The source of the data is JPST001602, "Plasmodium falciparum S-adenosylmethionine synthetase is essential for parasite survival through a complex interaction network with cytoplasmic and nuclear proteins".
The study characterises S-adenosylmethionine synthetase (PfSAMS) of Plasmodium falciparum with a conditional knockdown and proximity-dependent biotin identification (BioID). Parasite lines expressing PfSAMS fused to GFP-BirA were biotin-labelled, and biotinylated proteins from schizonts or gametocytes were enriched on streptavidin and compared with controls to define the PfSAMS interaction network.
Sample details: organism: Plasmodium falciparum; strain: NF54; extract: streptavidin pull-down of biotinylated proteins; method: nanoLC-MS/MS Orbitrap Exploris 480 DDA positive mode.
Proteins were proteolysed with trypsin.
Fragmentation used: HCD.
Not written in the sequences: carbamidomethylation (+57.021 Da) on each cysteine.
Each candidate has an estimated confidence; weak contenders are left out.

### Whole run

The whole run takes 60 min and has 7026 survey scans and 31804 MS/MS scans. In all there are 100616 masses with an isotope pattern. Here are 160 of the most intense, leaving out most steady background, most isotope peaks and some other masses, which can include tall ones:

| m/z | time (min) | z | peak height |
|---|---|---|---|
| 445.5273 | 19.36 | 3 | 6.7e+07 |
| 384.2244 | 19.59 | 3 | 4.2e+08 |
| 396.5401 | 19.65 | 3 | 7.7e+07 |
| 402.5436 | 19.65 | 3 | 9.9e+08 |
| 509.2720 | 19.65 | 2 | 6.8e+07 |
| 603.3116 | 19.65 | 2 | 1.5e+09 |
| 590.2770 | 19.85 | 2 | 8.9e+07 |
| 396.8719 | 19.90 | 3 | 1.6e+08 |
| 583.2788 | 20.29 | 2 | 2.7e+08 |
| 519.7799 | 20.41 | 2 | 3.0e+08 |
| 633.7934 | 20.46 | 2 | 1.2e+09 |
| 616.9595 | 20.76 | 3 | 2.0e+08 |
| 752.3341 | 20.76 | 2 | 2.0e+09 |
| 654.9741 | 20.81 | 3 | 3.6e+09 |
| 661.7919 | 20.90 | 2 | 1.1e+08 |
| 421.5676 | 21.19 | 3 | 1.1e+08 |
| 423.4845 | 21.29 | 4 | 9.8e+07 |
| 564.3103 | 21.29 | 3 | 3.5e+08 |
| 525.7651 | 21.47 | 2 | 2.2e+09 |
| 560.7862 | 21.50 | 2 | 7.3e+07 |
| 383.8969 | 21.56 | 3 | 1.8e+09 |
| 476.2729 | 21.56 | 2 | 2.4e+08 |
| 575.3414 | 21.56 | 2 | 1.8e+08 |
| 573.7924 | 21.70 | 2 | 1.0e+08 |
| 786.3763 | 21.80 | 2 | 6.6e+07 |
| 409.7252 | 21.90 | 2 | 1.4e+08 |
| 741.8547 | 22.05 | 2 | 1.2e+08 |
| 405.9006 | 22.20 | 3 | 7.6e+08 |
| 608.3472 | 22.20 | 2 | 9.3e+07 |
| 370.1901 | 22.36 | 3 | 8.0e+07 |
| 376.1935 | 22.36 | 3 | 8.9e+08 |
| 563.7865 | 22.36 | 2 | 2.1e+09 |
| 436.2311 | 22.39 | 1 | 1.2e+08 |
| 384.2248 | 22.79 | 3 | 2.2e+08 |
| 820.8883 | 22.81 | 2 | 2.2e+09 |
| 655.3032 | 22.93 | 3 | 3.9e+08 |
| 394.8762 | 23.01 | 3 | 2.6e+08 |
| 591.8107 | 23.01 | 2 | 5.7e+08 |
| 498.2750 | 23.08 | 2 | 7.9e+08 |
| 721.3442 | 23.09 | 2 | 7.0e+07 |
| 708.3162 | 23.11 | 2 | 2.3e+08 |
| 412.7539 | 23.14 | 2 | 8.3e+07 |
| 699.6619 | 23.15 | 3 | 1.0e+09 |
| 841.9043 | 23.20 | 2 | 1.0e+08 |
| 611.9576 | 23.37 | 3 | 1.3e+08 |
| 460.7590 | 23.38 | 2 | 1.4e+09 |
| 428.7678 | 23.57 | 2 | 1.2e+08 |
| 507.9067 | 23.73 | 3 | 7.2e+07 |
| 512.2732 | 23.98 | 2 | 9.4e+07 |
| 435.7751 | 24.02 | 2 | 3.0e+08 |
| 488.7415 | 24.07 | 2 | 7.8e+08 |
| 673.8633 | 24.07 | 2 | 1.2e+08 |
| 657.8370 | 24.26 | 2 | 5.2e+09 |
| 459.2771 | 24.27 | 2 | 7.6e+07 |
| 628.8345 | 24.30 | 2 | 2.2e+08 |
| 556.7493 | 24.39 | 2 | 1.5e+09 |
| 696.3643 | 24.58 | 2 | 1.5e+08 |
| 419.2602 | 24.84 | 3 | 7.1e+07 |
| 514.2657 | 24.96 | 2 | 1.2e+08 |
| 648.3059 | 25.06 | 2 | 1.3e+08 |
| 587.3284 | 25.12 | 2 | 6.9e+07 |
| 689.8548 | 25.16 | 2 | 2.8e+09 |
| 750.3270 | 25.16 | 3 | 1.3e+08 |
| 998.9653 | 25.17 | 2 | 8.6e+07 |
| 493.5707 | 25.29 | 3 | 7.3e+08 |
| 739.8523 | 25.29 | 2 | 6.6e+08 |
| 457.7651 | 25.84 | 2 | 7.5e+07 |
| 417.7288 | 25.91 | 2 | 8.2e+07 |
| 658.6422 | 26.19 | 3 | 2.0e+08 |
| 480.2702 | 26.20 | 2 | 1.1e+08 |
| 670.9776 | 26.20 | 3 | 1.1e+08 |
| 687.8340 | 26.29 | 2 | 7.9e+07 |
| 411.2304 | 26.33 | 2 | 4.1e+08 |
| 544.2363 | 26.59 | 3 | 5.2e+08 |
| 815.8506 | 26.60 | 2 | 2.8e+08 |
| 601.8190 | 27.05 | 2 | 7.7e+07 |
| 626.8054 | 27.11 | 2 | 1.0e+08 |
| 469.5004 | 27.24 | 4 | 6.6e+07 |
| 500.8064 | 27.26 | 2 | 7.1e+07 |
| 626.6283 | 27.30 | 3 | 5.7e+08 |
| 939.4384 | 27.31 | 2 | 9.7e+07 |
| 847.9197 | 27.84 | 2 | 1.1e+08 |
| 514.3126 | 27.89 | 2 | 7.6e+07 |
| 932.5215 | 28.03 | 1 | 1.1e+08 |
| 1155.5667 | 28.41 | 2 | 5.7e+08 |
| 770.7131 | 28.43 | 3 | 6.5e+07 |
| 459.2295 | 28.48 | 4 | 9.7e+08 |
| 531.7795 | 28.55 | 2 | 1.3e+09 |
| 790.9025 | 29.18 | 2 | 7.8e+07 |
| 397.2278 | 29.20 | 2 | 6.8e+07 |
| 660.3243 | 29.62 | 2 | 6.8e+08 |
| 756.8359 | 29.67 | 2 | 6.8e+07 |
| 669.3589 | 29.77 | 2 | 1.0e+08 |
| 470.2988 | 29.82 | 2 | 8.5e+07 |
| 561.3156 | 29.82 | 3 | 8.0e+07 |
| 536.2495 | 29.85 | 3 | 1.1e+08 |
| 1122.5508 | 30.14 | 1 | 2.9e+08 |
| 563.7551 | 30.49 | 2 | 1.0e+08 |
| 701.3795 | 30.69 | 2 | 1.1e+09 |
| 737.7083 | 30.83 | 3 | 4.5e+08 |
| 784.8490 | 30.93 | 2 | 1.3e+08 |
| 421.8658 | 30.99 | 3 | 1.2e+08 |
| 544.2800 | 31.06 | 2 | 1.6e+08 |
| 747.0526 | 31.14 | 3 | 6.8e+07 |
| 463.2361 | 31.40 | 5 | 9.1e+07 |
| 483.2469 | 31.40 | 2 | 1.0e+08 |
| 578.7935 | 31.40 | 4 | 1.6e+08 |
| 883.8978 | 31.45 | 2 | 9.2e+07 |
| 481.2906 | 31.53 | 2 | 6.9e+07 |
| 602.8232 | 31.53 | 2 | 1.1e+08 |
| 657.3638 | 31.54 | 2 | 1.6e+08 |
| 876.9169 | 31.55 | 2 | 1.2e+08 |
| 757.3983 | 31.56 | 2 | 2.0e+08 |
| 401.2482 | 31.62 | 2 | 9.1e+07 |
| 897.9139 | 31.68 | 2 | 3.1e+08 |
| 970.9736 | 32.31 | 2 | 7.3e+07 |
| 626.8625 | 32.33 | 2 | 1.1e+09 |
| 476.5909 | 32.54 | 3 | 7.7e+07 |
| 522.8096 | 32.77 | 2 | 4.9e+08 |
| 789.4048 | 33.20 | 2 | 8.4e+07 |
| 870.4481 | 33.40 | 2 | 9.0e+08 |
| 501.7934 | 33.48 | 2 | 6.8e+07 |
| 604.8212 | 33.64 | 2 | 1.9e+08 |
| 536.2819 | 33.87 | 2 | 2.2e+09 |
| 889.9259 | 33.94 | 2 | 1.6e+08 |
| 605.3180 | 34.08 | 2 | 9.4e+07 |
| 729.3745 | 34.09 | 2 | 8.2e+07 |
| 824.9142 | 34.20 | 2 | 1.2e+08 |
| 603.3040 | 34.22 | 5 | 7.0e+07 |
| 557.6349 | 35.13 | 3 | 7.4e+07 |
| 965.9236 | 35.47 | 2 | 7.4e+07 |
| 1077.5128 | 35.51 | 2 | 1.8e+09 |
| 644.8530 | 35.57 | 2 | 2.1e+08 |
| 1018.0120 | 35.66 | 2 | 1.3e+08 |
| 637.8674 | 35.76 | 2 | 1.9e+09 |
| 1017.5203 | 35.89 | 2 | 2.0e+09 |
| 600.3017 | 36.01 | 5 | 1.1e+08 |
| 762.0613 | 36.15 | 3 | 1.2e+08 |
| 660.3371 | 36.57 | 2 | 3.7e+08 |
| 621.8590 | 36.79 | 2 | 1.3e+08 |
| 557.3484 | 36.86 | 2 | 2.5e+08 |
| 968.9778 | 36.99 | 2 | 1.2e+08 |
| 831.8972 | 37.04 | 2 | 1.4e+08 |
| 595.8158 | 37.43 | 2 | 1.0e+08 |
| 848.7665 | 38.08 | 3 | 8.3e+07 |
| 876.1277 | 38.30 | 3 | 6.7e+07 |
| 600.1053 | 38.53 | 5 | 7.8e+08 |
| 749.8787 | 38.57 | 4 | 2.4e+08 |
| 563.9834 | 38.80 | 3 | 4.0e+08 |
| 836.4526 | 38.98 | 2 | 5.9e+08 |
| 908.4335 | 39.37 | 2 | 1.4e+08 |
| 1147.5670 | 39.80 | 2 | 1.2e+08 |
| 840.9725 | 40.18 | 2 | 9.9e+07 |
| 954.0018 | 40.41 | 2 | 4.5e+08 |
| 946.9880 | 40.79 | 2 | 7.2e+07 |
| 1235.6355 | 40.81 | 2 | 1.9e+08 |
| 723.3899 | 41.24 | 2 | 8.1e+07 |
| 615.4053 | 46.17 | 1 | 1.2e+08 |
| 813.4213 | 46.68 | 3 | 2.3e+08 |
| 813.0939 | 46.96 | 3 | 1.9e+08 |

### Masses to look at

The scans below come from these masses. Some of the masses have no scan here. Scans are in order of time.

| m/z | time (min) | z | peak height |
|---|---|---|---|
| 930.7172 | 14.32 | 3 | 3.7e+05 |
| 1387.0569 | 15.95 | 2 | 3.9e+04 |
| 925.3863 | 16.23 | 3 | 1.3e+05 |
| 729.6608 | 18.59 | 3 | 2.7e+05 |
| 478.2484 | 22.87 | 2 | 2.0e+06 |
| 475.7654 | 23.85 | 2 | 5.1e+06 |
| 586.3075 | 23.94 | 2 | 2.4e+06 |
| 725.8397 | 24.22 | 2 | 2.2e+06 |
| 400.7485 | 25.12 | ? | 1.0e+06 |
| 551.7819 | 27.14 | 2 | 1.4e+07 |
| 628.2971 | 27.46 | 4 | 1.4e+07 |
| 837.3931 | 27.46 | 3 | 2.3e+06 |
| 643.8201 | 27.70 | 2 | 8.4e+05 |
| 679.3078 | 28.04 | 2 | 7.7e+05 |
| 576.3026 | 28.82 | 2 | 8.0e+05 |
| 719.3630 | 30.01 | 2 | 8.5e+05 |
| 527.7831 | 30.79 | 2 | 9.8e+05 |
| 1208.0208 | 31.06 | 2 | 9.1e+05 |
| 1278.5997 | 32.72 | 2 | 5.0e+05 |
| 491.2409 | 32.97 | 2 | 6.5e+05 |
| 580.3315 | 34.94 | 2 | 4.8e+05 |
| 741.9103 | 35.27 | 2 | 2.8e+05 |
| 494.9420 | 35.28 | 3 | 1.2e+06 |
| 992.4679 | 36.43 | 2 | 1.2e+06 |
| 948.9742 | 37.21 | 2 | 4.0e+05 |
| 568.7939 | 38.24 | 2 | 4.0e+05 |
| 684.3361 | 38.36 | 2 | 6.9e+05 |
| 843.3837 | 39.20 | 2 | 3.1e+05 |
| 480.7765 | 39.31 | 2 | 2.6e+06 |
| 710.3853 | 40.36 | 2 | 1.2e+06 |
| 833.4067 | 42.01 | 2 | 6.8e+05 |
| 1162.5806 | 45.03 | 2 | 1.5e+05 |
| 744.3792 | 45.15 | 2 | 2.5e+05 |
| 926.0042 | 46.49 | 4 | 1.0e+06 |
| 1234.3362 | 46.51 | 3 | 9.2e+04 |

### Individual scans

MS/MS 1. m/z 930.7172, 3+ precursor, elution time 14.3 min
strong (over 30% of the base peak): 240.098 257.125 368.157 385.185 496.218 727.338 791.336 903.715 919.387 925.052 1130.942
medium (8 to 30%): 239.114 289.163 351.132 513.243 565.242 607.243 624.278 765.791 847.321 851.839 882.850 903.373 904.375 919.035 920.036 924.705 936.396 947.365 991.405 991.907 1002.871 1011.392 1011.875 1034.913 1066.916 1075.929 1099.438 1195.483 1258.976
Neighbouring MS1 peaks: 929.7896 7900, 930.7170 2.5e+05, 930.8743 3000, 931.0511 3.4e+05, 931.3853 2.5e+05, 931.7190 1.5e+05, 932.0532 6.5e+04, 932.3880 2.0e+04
Best hit: QQQQQQQEAYDDEDHQPEM(ox)EGGR
Est. probability: 0.99
Matched peaks: {"239.114": "b2-H2O", "240.098": "b2-NH3", "257.125": "b2", "289.163": "y3", "368.157": "b3-NH3", "385.185": "b3", "496.218": "b4-NH3", "513.243": "b4", "565.242": "y5", "624.278": "b5-NH3", "727.338": "y7-CH4SO", "765.791": "y13 2+", "791.336": "y7", "847.321": "y14 2+", "882.850": "y15 2+", "919.387": "y8", "924.705": "precursor-H2O 3+", "925.052": "precursor-NH3 3+", "947.365": "y16 2+", "991.405": "b16-H2O 2+", "991.907": "b16-NH3 2+", "1002.871": "y17-NH3 2+", "1011.392": "y17 2+", "1066.916": "y18-NH3 2+", "1130.942": "y19-NH3 2+"}

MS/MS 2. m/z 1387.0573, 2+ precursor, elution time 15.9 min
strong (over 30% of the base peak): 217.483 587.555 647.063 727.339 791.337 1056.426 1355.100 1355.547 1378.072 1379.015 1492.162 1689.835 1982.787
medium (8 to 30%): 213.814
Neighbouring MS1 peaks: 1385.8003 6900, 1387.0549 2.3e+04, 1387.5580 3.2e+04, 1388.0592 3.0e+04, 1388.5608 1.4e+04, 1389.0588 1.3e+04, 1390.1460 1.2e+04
Best hit: (pyro)-QQQQQQQEAYDDEDHQPEM(ox)EGGR
Est. probability: 0.60
Matched peaks: {"727.339": "y7-CH4SO", "791.337": "y7", "1378.072": "precursor-H2O 2+", "1982.787": "b16"}

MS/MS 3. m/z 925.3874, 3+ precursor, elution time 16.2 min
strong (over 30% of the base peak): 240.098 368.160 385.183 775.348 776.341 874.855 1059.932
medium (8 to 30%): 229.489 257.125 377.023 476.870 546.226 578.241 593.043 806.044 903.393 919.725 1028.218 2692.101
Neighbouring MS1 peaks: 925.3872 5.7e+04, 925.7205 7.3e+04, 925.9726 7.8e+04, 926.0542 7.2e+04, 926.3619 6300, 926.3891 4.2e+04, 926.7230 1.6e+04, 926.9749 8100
Against scan 1, the neutral mass is about 15.99 Da lighter. Recurring here: that scan's b2 and b3. Moved by the same mass, divided by the ion's charge: that scan's y7 to 775.348, y8 to 903.393, y15 2+ to 874.855.
Best hit: QQQQQQQEAYDDEDHQPEMEGGR
Est. probability: 0.90
Matched peaks: {"240.098": "b2-NH3", "257.125": "b2", "368.160": "b3-NH3", "385.183": "b3", "578.241": "y10 2+", "775.348": "y7", "874.855": "y15 2+", "903.393": "y8", "919.725": "precursor-NH3 3+"}

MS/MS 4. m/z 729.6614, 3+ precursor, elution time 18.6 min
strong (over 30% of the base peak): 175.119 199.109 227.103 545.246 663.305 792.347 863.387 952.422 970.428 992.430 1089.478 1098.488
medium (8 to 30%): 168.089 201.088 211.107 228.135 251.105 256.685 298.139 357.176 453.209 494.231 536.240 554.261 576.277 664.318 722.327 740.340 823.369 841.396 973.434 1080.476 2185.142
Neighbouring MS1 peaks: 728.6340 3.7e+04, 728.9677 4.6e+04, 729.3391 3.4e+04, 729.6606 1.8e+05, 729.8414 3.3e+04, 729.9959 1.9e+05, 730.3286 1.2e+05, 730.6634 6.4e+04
Best hit: unassigned

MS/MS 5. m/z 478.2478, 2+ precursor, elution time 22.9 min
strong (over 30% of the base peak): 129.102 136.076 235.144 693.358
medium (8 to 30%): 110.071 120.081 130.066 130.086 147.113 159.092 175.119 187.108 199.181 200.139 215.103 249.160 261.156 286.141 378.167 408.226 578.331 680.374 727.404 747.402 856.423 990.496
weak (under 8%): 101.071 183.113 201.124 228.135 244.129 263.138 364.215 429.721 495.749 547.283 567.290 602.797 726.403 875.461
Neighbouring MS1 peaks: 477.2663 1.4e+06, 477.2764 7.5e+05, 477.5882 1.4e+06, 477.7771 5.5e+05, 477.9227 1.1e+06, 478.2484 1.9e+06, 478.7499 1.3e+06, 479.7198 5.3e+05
Best hit: VYDVAFNK
Est. probability: 0.99
Matched peaks: {"120.081": "F immonium", "129.102": "y1-H2O", "130.086": "y1-NH3", "136.076": "Y immonium", "147.113": "y1", "187.108": "internal DV-CO", "215.103": "internal DV", "235.144": "a2", "244.129": "y2-NH3", "261.156": "y2", "263.138": "b2", "286.141": "internal DVA", "378.167": "b3", "408.226": "y3", "578.331": "y5", "693.358": "y6", "856.423": "y7"}

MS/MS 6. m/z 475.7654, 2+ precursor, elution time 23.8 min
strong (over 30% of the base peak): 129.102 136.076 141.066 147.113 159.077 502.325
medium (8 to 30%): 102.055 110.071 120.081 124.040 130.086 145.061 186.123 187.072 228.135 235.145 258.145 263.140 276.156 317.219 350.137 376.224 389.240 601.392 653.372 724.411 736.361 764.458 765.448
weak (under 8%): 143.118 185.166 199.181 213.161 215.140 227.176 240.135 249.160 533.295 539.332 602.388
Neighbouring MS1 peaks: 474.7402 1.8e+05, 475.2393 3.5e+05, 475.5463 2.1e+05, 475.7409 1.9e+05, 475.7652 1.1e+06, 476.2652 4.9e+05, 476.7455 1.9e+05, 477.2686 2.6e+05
Best hit: GEYVIIEK
Est. probability: 0.99
Matched peaks: {"102.055": "E immonium", "129.102": "y1-H2O", "130.086": "y1-NH3", "136.076": "Y immonium", "147.113": "y1", "159.077": "a2", "185.166": "internal VI-CO", "187.072": "b2", "199.181": "internal II-CO", "213.161": "internal VI", "227.176": "internal II", "235.145": "internal YV-CO", "258.145": "y2-H2O", "263.140": "internal YV", "276.156": "y2", "350.137": "b3", "376.224": "internal YVI", "389.240": "y3", "502.325": "y4", "601.392": "y5", "764.458": "y6"}

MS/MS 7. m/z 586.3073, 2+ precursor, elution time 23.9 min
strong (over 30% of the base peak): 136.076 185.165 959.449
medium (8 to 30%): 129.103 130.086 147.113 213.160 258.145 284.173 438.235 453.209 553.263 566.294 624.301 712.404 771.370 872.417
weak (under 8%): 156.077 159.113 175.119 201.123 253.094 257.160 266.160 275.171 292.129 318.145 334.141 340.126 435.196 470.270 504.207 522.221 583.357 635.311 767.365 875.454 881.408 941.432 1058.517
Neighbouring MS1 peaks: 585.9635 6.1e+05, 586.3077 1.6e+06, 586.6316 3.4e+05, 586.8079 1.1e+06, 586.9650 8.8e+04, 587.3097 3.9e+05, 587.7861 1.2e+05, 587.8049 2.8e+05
Best hit: LVSTFADYQK
Est. probability: 0.99
Matched peaks: {"129.103": "y1-H2O", "130.086": "y1-NH3", "136.076": "Y immonium", "147.113": "y1", "185.165": "a2", "213.160": "b2", "257.160": "y2-H2O", "258.145": "y2-NH3", "275.171": "y2", "292.129": "internal YQ", "334.141": "internal FAD", "438.235": "y3", "553.263": "y4", "624.301": "y5", "771.370": "y6", "872.417": "y7", "941.432": "y8-H2O", "959.449": "y8", "1058.517": "y9"}
Further peaks fit a co-eluting peptide: HDSILSNNYELSVHK, 3+, precursor 585.96. Ions: b2 253.094, y2 284.173, b3 340.126, b4 453.209, y4 470.270, b5 566.294, y5 583.357, y6 712.404, b7 767.365, b8 881.408

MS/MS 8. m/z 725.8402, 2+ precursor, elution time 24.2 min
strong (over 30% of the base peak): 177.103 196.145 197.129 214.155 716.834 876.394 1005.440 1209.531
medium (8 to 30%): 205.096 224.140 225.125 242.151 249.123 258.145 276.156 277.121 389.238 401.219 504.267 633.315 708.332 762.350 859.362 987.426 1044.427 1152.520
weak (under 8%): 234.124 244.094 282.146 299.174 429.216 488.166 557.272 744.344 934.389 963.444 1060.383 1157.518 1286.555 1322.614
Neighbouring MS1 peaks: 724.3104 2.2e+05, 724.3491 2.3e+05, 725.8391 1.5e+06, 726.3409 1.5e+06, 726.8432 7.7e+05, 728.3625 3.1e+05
Best hit: QIGFENEEDIEK
Est. probability: 0.99
Matched peaks: {"177.103": "internal GF-CO", "205.096": "internal GF", "214.155": "a2", "224.140": "b2-H2O", "225.125": "b2-NH3", "242.151": "b2", "244.094": "internal EN", "249.123": "internal FE-CO", "258.145": "y2-H2O", "276.156": "y2", "277.121": "internal FE", "282.146": "b3-NH3", "299.174": "b3", "389.238": "y3", "429.216": "b4-NH3", "488.166": "internal NEED", "504.267": "y4", "557.272": "b5-H2O", "633.315": "y5", "716.834": "precursor-H2O 2+", "744.344": "y6-H2O", "762.350": "y6", "859.362": "y7-NH3", "876.394": "y7", "987.426": "y8-H2O", "1005.440": "y8", "1044.427": "b9-H2O", "1152.520": "y9", "1157.518": "b10-H2O", "1209.531": "y10", "1286.555": "b11-H2O", "1322.614": "y11"}

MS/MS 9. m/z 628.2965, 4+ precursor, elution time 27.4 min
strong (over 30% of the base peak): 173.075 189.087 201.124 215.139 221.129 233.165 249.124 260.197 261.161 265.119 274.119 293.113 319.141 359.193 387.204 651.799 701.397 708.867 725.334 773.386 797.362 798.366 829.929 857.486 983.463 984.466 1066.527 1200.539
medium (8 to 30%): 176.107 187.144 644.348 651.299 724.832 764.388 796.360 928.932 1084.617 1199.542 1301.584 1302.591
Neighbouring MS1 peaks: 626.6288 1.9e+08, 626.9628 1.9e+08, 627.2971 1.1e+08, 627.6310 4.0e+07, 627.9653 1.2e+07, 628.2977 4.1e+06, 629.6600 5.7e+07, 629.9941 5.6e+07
Best hit: YELTFNEDSEIHEVKDDGEIK
Est. probability: 0.60
Matched peaks: {"260.197": "y2", "265.119": "a2", "293.113": "b2", "798.366": "y14-H2O 2+", "928.932": "y16 2+"}

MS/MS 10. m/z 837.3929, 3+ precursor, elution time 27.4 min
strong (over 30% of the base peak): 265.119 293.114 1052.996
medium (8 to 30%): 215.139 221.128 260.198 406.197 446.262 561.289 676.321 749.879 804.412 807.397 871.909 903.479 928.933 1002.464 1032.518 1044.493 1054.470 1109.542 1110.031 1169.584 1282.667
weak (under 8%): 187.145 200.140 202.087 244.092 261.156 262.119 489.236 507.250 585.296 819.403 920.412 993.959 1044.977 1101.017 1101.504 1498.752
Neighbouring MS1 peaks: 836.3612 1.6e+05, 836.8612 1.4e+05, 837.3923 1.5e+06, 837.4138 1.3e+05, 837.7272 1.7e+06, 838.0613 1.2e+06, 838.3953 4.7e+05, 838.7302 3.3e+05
Best hit: YELTFNEDSEIHEVKDDGEIK
Est. probability: 0.99
Matched peaks: {"187.145": "internal LT-CO", "215.139": "internal LT", "244.092": "internal NE", "260.198": "y2", "262.119": "internal FN", "265.119": "a2", "293.114": "b2", "406.197": "b3", "446.262": "y4", "489.236": "b4-H2O", "507.250": "b4", "561.289": "y5", "585.296": "y10 2+", "676.321": "y6", "749.879": "y13 2+", "804.412": "y7", "807.397": "y14 2+", "871.909": "y15 2+", "903.479": "y8", "920.412": "y16-NH3 2+", "928.933": "y16 2+", "993.959": "y17-NH3 2+", "1002.464": "y17 2+", "1032.518": "y9", "1052.996": "y18 2+", "1101.017": "y19-NH3 2+", "1109.542": "y19 2+", "1169.584": "y10", "1282.667": "y11", "1498.752": "y13"}

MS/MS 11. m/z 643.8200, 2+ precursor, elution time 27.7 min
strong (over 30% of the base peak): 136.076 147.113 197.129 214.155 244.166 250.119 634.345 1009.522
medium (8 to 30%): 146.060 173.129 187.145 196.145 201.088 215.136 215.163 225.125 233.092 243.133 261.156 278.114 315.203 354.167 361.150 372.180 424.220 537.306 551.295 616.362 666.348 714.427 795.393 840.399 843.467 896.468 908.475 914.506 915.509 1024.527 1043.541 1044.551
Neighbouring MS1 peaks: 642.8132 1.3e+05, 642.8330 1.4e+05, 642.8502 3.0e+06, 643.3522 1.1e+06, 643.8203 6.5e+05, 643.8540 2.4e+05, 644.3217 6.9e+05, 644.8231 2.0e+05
Best hit: NYTLEELYNK
Est. probability: 0.99
Matched peaks: {"136.076": "Y immonium", "147.113": "y1", "225.125": "internal LE-H2O", "243.133": "internal LE", "250.119": "a2", "261.156": "y2", "278.114": "b2", "354.167": "internal LEE-H2O", "361.150": "b3-H2O", "372.180": "internal LEE", "424.220": "y3", "537.306": "y4", "666.348": "y5", "795.393": "y6", "908.475": "y7", "1009.522": "y8"}

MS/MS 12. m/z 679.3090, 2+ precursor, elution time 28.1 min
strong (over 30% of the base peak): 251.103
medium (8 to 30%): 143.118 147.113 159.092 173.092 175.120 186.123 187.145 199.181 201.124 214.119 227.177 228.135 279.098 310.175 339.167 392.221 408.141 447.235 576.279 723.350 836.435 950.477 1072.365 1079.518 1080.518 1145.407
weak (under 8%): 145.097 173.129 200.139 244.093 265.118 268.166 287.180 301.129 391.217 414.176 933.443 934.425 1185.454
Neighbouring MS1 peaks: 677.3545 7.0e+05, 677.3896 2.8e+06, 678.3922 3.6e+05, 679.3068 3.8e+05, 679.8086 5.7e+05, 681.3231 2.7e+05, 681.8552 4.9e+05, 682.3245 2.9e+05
Best hit: DYENLFEHYK
Est. probability: 0.99
Matched peaks: {"147.113": "y1", "200.139": "internal NL-CO", "228.135": "internal NL", "244.093": "internal EN", "251.103": "a2", "279.098": "b2", "301.129": "internal HY", "310.175": "y2", "408.141": "b3", "414.176": "internal FEH", "447.235": "y3", "576.279": "y4", "723.350": "y5", "836.435": "y6", "933.443": "y7-NH3", "950.477": "y7", "1079.518": "y8", "1080.518": "y8 isotope"}

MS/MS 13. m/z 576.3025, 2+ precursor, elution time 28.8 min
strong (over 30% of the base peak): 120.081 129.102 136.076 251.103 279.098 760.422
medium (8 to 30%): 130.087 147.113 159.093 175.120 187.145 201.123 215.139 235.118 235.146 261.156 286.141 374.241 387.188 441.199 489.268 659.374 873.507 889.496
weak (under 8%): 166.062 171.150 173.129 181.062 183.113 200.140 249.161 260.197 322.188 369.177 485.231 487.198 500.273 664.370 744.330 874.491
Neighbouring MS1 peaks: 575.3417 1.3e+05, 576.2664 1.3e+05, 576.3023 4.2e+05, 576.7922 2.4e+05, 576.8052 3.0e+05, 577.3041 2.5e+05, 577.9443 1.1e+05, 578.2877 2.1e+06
Best hit: DYITGLDINK
Est. probability: 0.99
Matched peaks: {"129.102": "y1-H2O", "130.087": "y1-NH3", "136.076": "Y immonium", "147.113": "y1", "187.145": "internal IT-CO", "215.139": "internal IT", "251.103": "a2", "261.156": "y2", "279.098": "b2", "286.141": "internal GLD", "374.241": "y3", "387.188": "internal TGLD", "489.268": "y4", "659.374": "y6", "760.422": "y7", "873.507": "y8"}

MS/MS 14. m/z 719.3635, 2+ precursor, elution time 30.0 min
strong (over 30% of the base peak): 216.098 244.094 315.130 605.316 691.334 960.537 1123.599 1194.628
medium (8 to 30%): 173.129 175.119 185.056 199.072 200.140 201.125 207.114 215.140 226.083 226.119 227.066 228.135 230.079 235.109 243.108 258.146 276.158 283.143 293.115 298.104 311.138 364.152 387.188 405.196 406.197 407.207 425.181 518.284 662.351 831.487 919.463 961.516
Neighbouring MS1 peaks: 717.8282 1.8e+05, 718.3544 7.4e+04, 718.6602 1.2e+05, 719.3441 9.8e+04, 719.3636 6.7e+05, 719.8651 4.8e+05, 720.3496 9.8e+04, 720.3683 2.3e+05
Best hit: NEAYEIISIEEK
Est. probability: 0.99
Matched peaks: {"173.129": "internal IS-CO", "201.125": "internal IS", "207.114": "internal AY-CO", "216.098": "a2", "226.083": "b2-H2O", "227.066": "b2-NH3", "235.109": "internal AY", "244.094": "b2", "258.146": "y2-H2O", "276.158": "y2", "293.115": "internal YE", "298.104": "b3-NH3", "315.130": "b3", "364.152": "internal EAY", "387.188": "y3-H2O", "405.196": "y3", "406.197": "internal YEI", "518.284": "y4", "605.316": "y5", "831.487": "y7", "960.537": "y8", "1123.599": "y9", "1194.628": "y10"}

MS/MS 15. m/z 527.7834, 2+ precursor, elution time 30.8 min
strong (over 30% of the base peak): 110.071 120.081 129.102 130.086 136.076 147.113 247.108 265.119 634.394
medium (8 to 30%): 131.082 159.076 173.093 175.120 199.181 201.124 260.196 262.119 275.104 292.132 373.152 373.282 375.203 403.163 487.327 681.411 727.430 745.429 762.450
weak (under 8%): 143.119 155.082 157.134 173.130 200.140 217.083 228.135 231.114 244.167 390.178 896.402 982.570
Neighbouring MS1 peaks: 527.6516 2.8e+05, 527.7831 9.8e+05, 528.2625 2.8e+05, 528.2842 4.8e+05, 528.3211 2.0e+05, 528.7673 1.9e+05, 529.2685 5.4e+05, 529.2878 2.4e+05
Best hit: EYQFNILK
Est. probability: 0.99
Matched peaks: {"120.081": "F immonium", "129.102": "y1-H2O", "130.086": "y1-NH3", "136.076": "Y immonium", "147.113": "y1", "200.140": "internal NI-CO", "228.135": "internal NI", "244.167": "y4 2+", "260.196": "y2", "262.119": "internal FN", "265.119": "a2", "275.104": "b2-H2O", "292.132": "internal YQ", "373.282": "y3", "375.203": "internal FNI", "390.178": "internal QFN", "403.163": "b3-H2O", "487.327": "y4", "634.394": "y5", "745.429": "y6-NH3", "762.450": "y6"}

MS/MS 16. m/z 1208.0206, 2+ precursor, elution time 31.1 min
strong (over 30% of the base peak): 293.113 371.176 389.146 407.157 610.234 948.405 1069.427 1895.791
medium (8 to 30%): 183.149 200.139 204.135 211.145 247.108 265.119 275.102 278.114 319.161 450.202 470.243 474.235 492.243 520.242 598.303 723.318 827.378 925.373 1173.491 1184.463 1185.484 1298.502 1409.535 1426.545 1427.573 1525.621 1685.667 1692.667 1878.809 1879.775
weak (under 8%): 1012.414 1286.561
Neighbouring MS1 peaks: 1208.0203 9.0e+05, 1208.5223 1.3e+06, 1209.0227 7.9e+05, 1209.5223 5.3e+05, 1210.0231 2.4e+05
Best hit: EYNIPLCVQNDGSSDICMDGK
Est. probability: 0.99
Matched peaks: {"183.149": "internal IP-CO", "204.135": "y2", "211.145": "internal IP", "265.119": "a2", "275.102": "b2-H2O", "278.114": "internal YN", "293.113": "b2", "319.161": "y3", "371.176": "internal PLC", "389.146": "b3-H2O", "407.157": "b3", "450.202": "y4", "470.243": "internal PLCV", "492.243": "a4", "520.242": "b4", "598.303": "internal PLCVQ", "610.234": "y5", "723.318": "y6", "925.373": "y8", "948.405": "y17 2+", "1012.414": "y9", "1069.427": "y10", "1184.463": "y11", "1298.502": "y12", "1409.535": "y13-NH3", "1426.545": "y13", "1525.621": "y14", "1685.667": "y15", "1895.791": "y17"}

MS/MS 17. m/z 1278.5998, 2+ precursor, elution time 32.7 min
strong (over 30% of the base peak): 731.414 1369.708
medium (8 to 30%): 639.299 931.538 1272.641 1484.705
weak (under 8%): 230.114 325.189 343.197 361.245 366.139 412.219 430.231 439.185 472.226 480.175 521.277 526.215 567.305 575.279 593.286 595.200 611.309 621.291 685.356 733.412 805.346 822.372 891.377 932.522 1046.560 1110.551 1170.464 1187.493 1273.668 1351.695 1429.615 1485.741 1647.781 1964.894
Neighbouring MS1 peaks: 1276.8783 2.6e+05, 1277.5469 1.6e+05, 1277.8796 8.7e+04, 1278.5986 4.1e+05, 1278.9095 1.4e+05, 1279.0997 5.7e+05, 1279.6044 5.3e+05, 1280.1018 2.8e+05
Best hit: LTQSYNDSYDPPEDSIPLCTLK
Est. probability: 0.99
Matched peaks: {"230.114": "internal TQ", "325.189": "b3-H2O", "343.197": "b3", "361.245": "y3", "412.219": "b4-H2O", "430.231": "b4", "439.185": "internal DPPE", "472.226": "internal PLCT", "480.175": "internal SYND", "521.277": "y4", "526.215": "internal PPEDS", "575.279": "b5-H2O", "593.286": "b5", "639.299": "internal PPEDSI", "685.356": "y12 2+", "731.414": "y6", "805.346": "b7-NH3", "822.372": "b7", "891.377": "b8-H2O", "931.538": "y8", "1046.560": "y9", "1170.464": "b10-NH3", "1187.493": "b10", "1272.641": "y11", "1351.695": "y12-H2O", "1369.708": "y12", "1484.705": "y13", "1647.781": "y14"}

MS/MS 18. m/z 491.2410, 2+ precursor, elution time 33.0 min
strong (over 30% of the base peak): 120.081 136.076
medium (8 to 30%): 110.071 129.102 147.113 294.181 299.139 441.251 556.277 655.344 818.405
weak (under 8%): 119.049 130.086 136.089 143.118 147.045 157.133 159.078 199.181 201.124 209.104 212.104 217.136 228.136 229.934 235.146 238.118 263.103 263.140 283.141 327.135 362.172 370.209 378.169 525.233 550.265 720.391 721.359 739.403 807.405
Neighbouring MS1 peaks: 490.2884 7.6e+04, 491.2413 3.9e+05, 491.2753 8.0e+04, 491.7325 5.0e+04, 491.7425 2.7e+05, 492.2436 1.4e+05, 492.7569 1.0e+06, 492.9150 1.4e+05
Best hit: YYVDFFK
Est. probability: 0.99
Matched peaks: {"120.081": "F immonium", "129.102": "y1-H2O", "130.086": "y1-NH3", "136.076": "Y immonium", "147.113": "y1", "235.146": "internal YV-CO", "263.103": "internal DF", "263.140": "internal YV", "294.181": "y2", "299.139": "a2", "327.135": "b2", "362.172": "internal VDF", "378.169": "internal YVD", "441.251": "y3", "525.233": "internal YVDF", "556.277": "y4", "655.344": "y5", "818.405": "y6"}

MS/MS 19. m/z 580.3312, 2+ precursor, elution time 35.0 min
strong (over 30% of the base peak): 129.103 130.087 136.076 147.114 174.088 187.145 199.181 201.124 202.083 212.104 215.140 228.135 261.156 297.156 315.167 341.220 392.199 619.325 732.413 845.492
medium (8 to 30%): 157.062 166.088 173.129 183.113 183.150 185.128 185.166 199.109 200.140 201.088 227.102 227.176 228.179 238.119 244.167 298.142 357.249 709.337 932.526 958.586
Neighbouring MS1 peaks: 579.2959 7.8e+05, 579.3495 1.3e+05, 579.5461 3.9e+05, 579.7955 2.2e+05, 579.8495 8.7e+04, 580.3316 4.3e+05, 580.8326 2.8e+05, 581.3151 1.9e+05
Best hit: NSLLLNIMNK
Est. probability: 0.99
Matched peaks: {"129.103": "y1-H2O", "130.087": "y1-NH3", "147.114": "y1", "173.129": "internal SL-CO", "174.088": "a2", "183.113": "internal SL-H2O", "199.181": "internal LL-CO", "200.140": "internal LN-CO", "201.124": "internal SL", "202.083": "b2", "227.176": "internal LL", "228.135": "internal LN", "261.156": "y2", "297.156": "b3-H2O", "298.142": "b3-NH3", "315.167": "b3", "341.220": "internal LLN", "392.199": "y3", "619.325": "y5", "732.413": "y6", "845.492": "y7", "958.586": "y8"}

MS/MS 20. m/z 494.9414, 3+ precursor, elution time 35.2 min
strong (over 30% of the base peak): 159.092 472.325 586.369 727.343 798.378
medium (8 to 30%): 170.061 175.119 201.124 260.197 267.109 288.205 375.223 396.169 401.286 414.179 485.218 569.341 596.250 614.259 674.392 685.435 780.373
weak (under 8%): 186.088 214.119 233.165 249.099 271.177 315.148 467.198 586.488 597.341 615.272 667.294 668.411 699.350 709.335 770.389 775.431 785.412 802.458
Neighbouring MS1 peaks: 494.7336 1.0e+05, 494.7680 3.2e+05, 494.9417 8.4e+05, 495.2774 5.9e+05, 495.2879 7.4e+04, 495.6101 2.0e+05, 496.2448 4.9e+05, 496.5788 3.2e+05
Best hit: EHFAELAVNAILR
Est. probability: 0.99
Matched peaks: {"175.119": "y1", "186.088": "internal NA", "214.119": "internal VN", "249.099": "b2-H2O", "267.109": "b2", "271.177": "y2-NH3", "288.205": "y2", "396.169": "b3-H2O", "401.286": "y3", "414.179": "b3", "472.325": "y4", "485.218": "b4", "569.341": "y5-NH3", "586.369": "y5", "596.250": "b5-H2O", "614.259": "b5", "668.411": "y6-NH3", "685.435": "y6", "699.350": "a6", "709.335": "b6-H2O", "727.343": "b6", "770.389": "a7", "780.373": "b7-H2O", "798.378": "b7"}

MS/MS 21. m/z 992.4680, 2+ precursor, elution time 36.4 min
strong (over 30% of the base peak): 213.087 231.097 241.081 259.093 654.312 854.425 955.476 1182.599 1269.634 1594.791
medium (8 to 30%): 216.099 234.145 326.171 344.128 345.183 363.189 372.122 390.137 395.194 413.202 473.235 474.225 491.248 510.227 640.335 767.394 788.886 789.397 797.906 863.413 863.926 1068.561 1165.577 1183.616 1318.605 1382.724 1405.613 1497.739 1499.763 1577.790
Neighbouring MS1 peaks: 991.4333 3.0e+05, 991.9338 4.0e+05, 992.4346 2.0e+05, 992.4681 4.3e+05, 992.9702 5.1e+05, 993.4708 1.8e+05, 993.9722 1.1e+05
Best hit: EEMPDLSNLTSLYQESK
Est. probability: 0.99
Matched peaks: {"213.087": "internal PD", "231.097": "a2", "234.145": "y2", "241.081": "b2-H2O", "259.093": "b2", "326.171": "internal PDL", "344.128": "internal MPD", "345.183": "y3-H2O", "363.189": "y3", "372.122": "b3-H2O", "390.137": "b3", "413.202": "internal PDLS", "473.235": "y4-H2O", "474.225": "y4-NH3", "491.248": "y4", "640.335": "internal PDLSNL", "654.312": "y5", "767.394": "y6", "788.886": "y14-H2O 2+", "789.397": "y14-NH3 2+", "797.906": "y14 2+", "854.425": "y7", "863.413": "y15 2+", "955.476": "y8", "1068.561": "y9", "1165.577": "y10-NH3", "1182.599": "y10", "1269.634": "y11", "1382.724": "y12", "1497.739": "y13", "1577.790": "y14-NH3", "1594.791": "y14"}

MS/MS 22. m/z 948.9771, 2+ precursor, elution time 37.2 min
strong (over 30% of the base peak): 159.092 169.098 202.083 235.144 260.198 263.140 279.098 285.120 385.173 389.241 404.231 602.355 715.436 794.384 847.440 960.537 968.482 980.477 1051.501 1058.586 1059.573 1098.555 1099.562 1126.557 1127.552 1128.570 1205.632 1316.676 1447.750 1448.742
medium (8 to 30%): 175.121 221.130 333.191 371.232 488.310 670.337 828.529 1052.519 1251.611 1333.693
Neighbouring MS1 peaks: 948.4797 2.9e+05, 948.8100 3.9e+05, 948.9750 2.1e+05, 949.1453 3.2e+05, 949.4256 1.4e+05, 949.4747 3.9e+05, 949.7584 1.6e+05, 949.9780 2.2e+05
Best hit: NSTFNQFN(deam)DILNVELK
Est. probability: 0.95
Matched peaks: {"202.083": "b2", "260.198": "y2", "285.120": "b3-H2O", "371.232": "y3-H2O", "389.241": "y3", "488.310": "y4", "602.355": "y5", "715.436": "y6", "828.529": "y7", "1058.586": "y9", "1205.632": "y10", "1316.676": "y11-NH3", "1333.693": "y11", "1447.750": "y12", "1448.742": "y12 isotope"}

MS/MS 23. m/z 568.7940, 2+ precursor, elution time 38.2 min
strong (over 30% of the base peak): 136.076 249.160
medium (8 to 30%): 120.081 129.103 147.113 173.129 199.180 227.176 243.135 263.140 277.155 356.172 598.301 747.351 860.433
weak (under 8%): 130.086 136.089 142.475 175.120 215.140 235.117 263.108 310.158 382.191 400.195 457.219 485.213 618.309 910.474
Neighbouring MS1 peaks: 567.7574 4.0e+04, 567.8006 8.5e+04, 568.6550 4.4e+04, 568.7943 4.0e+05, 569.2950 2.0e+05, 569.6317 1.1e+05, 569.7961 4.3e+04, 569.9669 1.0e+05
Best hit: YLIEFAHPF
Est. probability: 0.99
Matched peaks: {"120.081": "F immonium", "136.076": "Y immonium", "199.180": "internal LI-CO", "215.140": "internal IE-CO", "227.176": "internal LI", "235.117": "internal HP", "243.135": "internal IE", "249.160": "a2", "263.140": "y2", "277.155": "b2", "356.172": "internal FAH", "382.191": "y3-H2O", "400.195": "y3", "485.213": "internal EFAH", "618.309": "y5", "747.351": "y6", "860.433": "y7"}

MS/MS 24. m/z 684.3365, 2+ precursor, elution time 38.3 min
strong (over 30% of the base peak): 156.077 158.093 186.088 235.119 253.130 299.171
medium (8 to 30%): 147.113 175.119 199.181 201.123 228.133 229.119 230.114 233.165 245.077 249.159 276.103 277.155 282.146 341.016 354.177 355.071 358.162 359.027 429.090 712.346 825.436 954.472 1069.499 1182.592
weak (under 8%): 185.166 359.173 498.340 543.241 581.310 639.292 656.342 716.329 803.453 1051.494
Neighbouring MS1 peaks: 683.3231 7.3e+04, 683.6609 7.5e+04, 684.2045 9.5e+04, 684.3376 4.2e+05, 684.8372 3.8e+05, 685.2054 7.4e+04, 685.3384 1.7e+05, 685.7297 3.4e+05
Best hit: NAIDELMNLTPH
Est. probability: 0.99
Matched peaks: {"156.077": "y1", "158.093": "a2", "186.088": "b2", "201.123": "internal ID-CO", "228.133": "internal NL", "229.119": "internal ID", "235.119": "y2-H2O", "245.077": "internal DE", "253.130": "y2", "282.146": "b3-NH3", "299.171": "b3", "354.177": "y3", "358.162": "internal IDE", "359.173": "internal LMN", "543.241": "b5", "581.310": "y5", "712.346": "y6", "825.436": "y7", "954.472": "y8", "1051.494": "y9-H2O", "1069.499": "y9", "1182.592": "y10"}

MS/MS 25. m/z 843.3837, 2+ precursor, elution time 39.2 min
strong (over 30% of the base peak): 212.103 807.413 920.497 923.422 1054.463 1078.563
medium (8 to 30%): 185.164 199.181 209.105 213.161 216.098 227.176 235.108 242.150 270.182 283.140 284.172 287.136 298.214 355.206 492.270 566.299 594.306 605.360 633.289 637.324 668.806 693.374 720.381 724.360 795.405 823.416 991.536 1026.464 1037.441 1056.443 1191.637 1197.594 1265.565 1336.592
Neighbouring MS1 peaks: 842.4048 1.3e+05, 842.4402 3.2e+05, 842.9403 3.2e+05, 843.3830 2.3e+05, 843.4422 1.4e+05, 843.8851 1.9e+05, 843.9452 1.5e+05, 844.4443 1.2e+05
Best hit: DFDENEIFEEITGK
Est. probability: 0.60
Matched peaks: {"235.108": "a2", "823.416": "y7"}

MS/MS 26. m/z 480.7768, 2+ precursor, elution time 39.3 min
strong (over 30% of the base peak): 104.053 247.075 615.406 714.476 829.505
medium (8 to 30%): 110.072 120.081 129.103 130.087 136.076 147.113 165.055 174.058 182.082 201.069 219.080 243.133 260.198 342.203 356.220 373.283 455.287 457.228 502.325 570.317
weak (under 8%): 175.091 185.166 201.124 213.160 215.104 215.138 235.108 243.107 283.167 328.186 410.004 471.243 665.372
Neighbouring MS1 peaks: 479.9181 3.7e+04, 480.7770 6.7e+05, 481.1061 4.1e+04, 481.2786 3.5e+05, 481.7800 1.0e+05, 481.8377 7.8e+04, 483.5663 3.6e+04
Best hit: MDVLELLK
Est. probability: 0.99
Matched peaks: {"104.053": "M immonium", "129.103": "y1-H2O", "130.087": "y1-NH3", "147.113": "y1", "185.166": "internal VL-CO", "213.160": "internal VL", "215.104": "internal DV", "215.138": "internal LE-CO", "219.080": "a2", "243.133": "internal LE", "247.075": "b2", "260.198": "y2", "328.186": "internal DVL", "342.203": "internal VLE", "356.220": "internal LEL", "373.283": "y3", "455.287": "internal VLEL", "457.228": "internal DVLE", "502.325": "y4", "615.406": "y5", "714.476": "y6", "829.505": "y7"}

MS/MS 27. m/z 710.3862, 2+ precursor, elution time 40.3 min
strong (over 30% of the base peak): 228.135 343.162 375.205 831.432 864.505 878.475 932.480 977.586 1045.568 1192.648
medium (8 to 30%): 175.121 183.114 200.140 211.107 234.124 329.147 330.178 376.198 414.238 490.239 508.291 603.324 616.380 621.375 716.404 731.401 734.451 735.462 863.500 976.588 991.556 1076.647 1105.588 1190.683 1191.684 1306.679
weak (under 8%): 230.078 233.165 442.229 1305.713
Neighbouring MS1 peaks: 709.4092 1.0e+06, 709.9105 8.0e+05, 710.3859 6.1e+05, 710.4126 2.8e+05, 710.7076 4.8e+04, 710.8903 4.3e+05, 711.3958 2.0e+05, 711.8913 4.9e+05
Best hit: INFLTDILNSNR
Est. probability: 0.99
Matched peaks: {"175.121": "y1", "200.140": "a2", "211.107": "b2-NH3", "228.135": "b2", "375.205": "b3", "376.198": "y3", "490.239": "y4", "603.324": "y5", "716.404": "y6", "831.432": "y7", "932.480": "y8", "1045.568": "y9", "1192.648": "y10", "1306.679": "y11"}

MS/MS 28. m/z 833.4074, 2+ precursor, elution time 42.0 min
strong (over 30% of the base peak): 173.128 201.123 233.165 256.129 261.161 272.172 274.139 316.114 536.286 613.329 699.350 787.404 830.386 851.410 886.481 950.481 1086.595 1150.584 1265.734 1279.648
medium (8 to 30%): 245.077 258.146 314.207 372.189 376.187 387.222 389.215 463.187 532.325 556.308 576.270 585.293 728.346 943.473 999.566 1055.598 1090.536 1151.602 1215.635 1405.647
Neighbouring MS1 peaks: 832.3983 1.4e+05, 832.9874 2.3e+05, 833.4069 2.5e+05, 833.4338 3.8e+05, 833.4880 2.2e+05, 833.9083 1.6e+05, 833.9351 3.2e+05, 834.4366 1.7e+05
Best hit: FIDEAFLMYFNQK
Est. probability: 0.99
Matched peaks: {"233.165": "a2", "258.146": "y2-NH3", "261.161": "b2", "316.114": "internal DEA", "372.189": "y3-NH3", "376.187": "b3", "389.215": "y3", "536.286": "y4", "576.270": "b5", "699.350": "y5", "830.386": "y6", "943.473": "y7", "1090.536": "y8", "1405.647": "y11"}
Further peaks fit a co-eluting peptide: SSVLESIVGM(ox)DFLPR, 2+, precursor 833.43. Ions: y2 272.172, b3 274.139, b4 387.222, y4 532.325, y7 851.410, y8 950.481

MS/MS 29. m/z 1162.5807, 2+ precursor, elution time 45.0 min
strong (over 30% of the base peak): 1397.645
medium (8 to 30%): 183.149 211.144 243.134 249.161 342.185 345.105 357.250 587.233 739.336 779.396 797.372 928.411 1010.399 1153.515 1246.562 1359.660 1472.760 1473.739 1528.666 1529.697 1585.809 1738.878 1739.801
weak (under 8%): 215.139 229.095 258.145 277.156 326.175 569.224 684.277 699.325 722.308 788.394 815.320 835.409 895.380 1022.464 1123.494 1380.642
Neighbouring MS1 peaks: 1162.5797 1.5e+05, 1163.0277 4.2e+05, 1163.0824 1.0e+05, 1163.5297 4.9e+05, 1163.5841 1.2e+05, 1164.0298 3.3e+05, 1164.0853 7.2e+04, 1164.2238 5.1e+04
Best hit: YINNSFIILDEVDANMDPLK
Est. probability: 0.90
Matched peaks: {"249.161": "a2", "277.156": "b2", "357.250": "y3", "722.308": "b6-NH3", "739.336": "b6", "788.394": "y7", "835.409": "b7-NH3", "1246.562": "y11", "1359.660": "y12", "1585.809": "y14"}
Further peaks fit a co-eluting peptide: IENDDPLMPFMQDFEDIQK, 2+, precursor 1163.03. Ions: b2 243.134, b5 587.233, y6 779.396, b7 797.372, b8 928.411, y9 1153.515, y11 1397.645

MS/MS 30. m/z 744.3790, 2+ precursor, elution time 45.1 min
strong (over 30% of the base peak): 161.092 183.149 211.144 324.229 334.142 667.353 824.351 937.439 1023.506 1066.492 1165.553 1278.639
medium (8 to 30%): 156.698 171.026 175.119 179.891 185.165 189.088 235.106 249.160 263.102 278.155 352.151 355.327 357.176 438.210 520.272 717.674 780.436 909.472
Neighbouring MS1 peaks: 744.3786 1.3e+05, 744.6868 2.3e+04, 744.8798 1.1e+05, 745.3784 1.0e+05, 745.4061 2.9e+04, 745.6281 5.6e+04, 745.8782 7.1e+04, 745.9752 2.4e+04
Best hit: TSYINEIFELMK
Est. probability: 0.99
Matched peaks: {"161.092": "a2", "189.088": "b2", "278.155": "y2", "334.142": "b3-H2O", "352.151": "b3", "357.176": "internal INE", "520.272": "y4", "667.353": "y5", "780.436": "y6", "909.472": "y7", "1023.506": "y8"}

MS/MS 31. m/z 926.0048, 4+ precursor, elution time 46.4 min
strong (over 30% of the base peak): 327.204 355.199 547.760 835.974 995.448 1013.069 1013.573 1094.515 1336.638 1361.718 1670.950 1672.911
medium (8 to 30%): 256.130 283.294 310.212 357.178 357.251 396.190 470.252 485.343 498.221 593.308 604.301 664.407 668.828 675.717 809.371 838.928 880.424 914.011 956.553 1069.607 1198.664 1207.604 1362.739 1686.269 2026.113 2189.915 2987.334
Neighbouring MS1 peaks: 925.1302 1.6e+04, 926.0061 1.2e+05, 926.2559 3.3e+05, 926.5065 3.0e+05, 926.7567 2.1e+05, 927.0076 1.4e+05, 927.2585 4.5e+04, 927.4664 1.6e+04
Best hit: HLDNLSEADVLELNIPTGVPLVYELDENLKPIK
Est. probability: 0.99
Matched peaks: {"256.130": "internal PTG", "310.212": "internal VPL", "355.199": "internal PTGV", "357.178": "internal ELN", "357.251": "y3", "396.190": "b7-H2O 2+", "470.252": "y8-NH3 2+", "485.343": "y4", "498.221": "b9 2+", "547.760": "b10 2+", "593.308": "b5", "604.301": "b11 2+", "668.828": "b12 2+", "675.717": "y18 3+", "809.371": "b7", "835.974": "y14 2+", "838.928": "b15 2+", "880.424": "b8", "914.011": "y16 2+", "956.553": "y8", "995.448": "b9", "1013.069": "y18 2+", "1013.573": "y18 2+ isotope", "1069.607": "y9", "1094.515": "b10", "1198.664": "y10", "1207.604": "b11", "1336.638": "b12", "1361.718": "y11", "1670.950": "y14"}

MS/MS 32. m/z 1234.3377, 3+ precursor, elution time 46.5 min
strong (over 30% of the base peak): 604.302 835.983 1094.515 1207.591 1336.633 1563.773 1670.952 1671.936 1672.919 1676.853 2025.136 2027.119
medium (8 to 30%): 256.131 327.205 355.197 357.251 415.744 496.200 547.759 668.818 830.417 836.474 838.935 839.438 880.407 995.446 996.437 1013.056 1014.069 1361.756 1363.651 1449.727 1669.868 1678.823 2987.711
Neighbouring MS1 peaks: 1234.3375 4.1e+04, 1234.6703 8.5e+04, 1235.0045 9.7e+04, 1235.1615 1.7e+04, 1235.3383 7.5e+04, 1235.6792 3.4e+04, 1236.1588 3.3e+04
The same neutral mass as scan 31, at another charge and at about the same time. The peaks in common include scan 31's b11 2+, b12, b12 2+, b15 2+, y3, y14, y14 2+ and y18 2+.
Best hit: HLDNLSEADVLELNIPTGVPLVYELDENLKPIK
Est. probability: 0.90
Matched peaks: {"256.131": "internal PTG", "355.197": "internal PTGV", "357.251": "y3", "547.759": "b10 2+", "604.302": "b11 2+", "668.818": "b12 2+", "830.417": "b15-NH3 2+", "835.983": "y14 2+", "838.935": "b15 2+", "839.438": "b15 2+ isotope", "880.407": "b8", "995.446": "b9", "1013.056": "y18 2+", "1094.515": "b10", "1207.591": "b11", "1336.633": "b12", "1361.756": "y11", "1449.727": "b13", "1563.773": "b14", "1670.952": "y14", "1676.853": "b15", "2025.136": "y18"}

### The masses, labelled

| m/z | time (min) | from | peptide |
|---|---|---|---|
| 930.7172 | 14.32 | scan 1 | QQQQQQQEAYDDEDHQPEM(ox)EGGR |
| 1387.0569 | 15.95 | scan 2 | (pyro)-QQQQQQQEAYDDEDHQPEM(ox)EGGR (uncertain) |
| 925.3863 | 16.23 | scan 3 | QQQQQQQEAYDDEDHQPEMEGGR |
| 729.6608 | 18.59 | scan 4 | not assigned |
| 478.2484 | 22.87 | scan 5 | VYDVAFNK |
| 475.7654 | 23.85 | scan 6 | GEYVIIEK |
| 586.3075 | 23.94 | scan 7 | LVSTFADYQK |
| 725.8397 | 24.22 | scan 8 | QIGFENEEDIEK |
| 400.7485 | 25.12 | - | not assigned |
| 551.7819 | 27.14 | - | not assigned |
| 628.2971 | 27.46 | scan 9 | YELTFNEDSEIHEVKDDGEIK (uncertain) |
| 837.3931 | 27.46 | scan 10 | YELTFNEDSEIHEVKDDGEIK |
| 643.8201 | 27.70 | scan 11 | NYTLEELYNK |
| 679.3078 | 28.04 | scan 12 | DYENLFEHYK |
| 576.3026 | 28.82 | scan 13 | DYITGLDINK |
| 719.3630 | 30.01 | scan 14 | NEAYEIISIEEK |
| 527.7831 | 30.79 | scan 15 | EYQFNILK |
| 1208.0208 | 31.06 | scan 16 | EYNIPLCVQNDGSSDICMDGK |
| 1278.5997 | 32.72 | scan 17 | LTQSYNDSYDPPEDSIPLCTLK |
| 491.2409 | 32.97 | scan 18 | YYVDFFK |
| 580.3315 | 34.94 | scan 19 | NSLLLNIMNK |
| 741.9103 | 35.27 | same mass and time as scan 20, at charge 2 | EHFAELAVNAILR |
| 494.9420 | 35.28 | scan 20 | EHFAELAVNAILR |
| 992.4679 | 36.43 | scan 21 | EEMPDLSNLTSLYQESK |
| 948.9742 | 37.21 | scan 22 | NSTFNQFN(deam)DILNVELK |
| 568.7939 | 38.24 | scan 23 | YLIEFAHPF |
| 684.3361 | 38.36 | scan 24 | NAIDELMNLTPH |
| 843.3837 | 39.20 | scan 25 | DFDENEIFEEITGK (uncertain) |
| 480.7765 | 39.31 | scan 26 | MDVLELLK |
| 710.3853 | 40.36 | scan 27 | INFLTDILNSNR |
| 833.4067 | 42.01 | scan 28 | FIDEAFLMYFNQK |
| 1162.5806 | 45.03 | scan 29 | YINNSFIILDEVDANMDPLK |
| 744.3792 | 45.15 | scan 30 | TSYINEIFELMK |
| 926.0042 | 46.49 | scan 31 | HLDNLSEADVLELNIPTGVPLVYELDENLKPIK |
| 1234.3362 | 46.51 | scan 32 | HLDNLSEADVLELNIPTGVPLVYELDENLKPIK |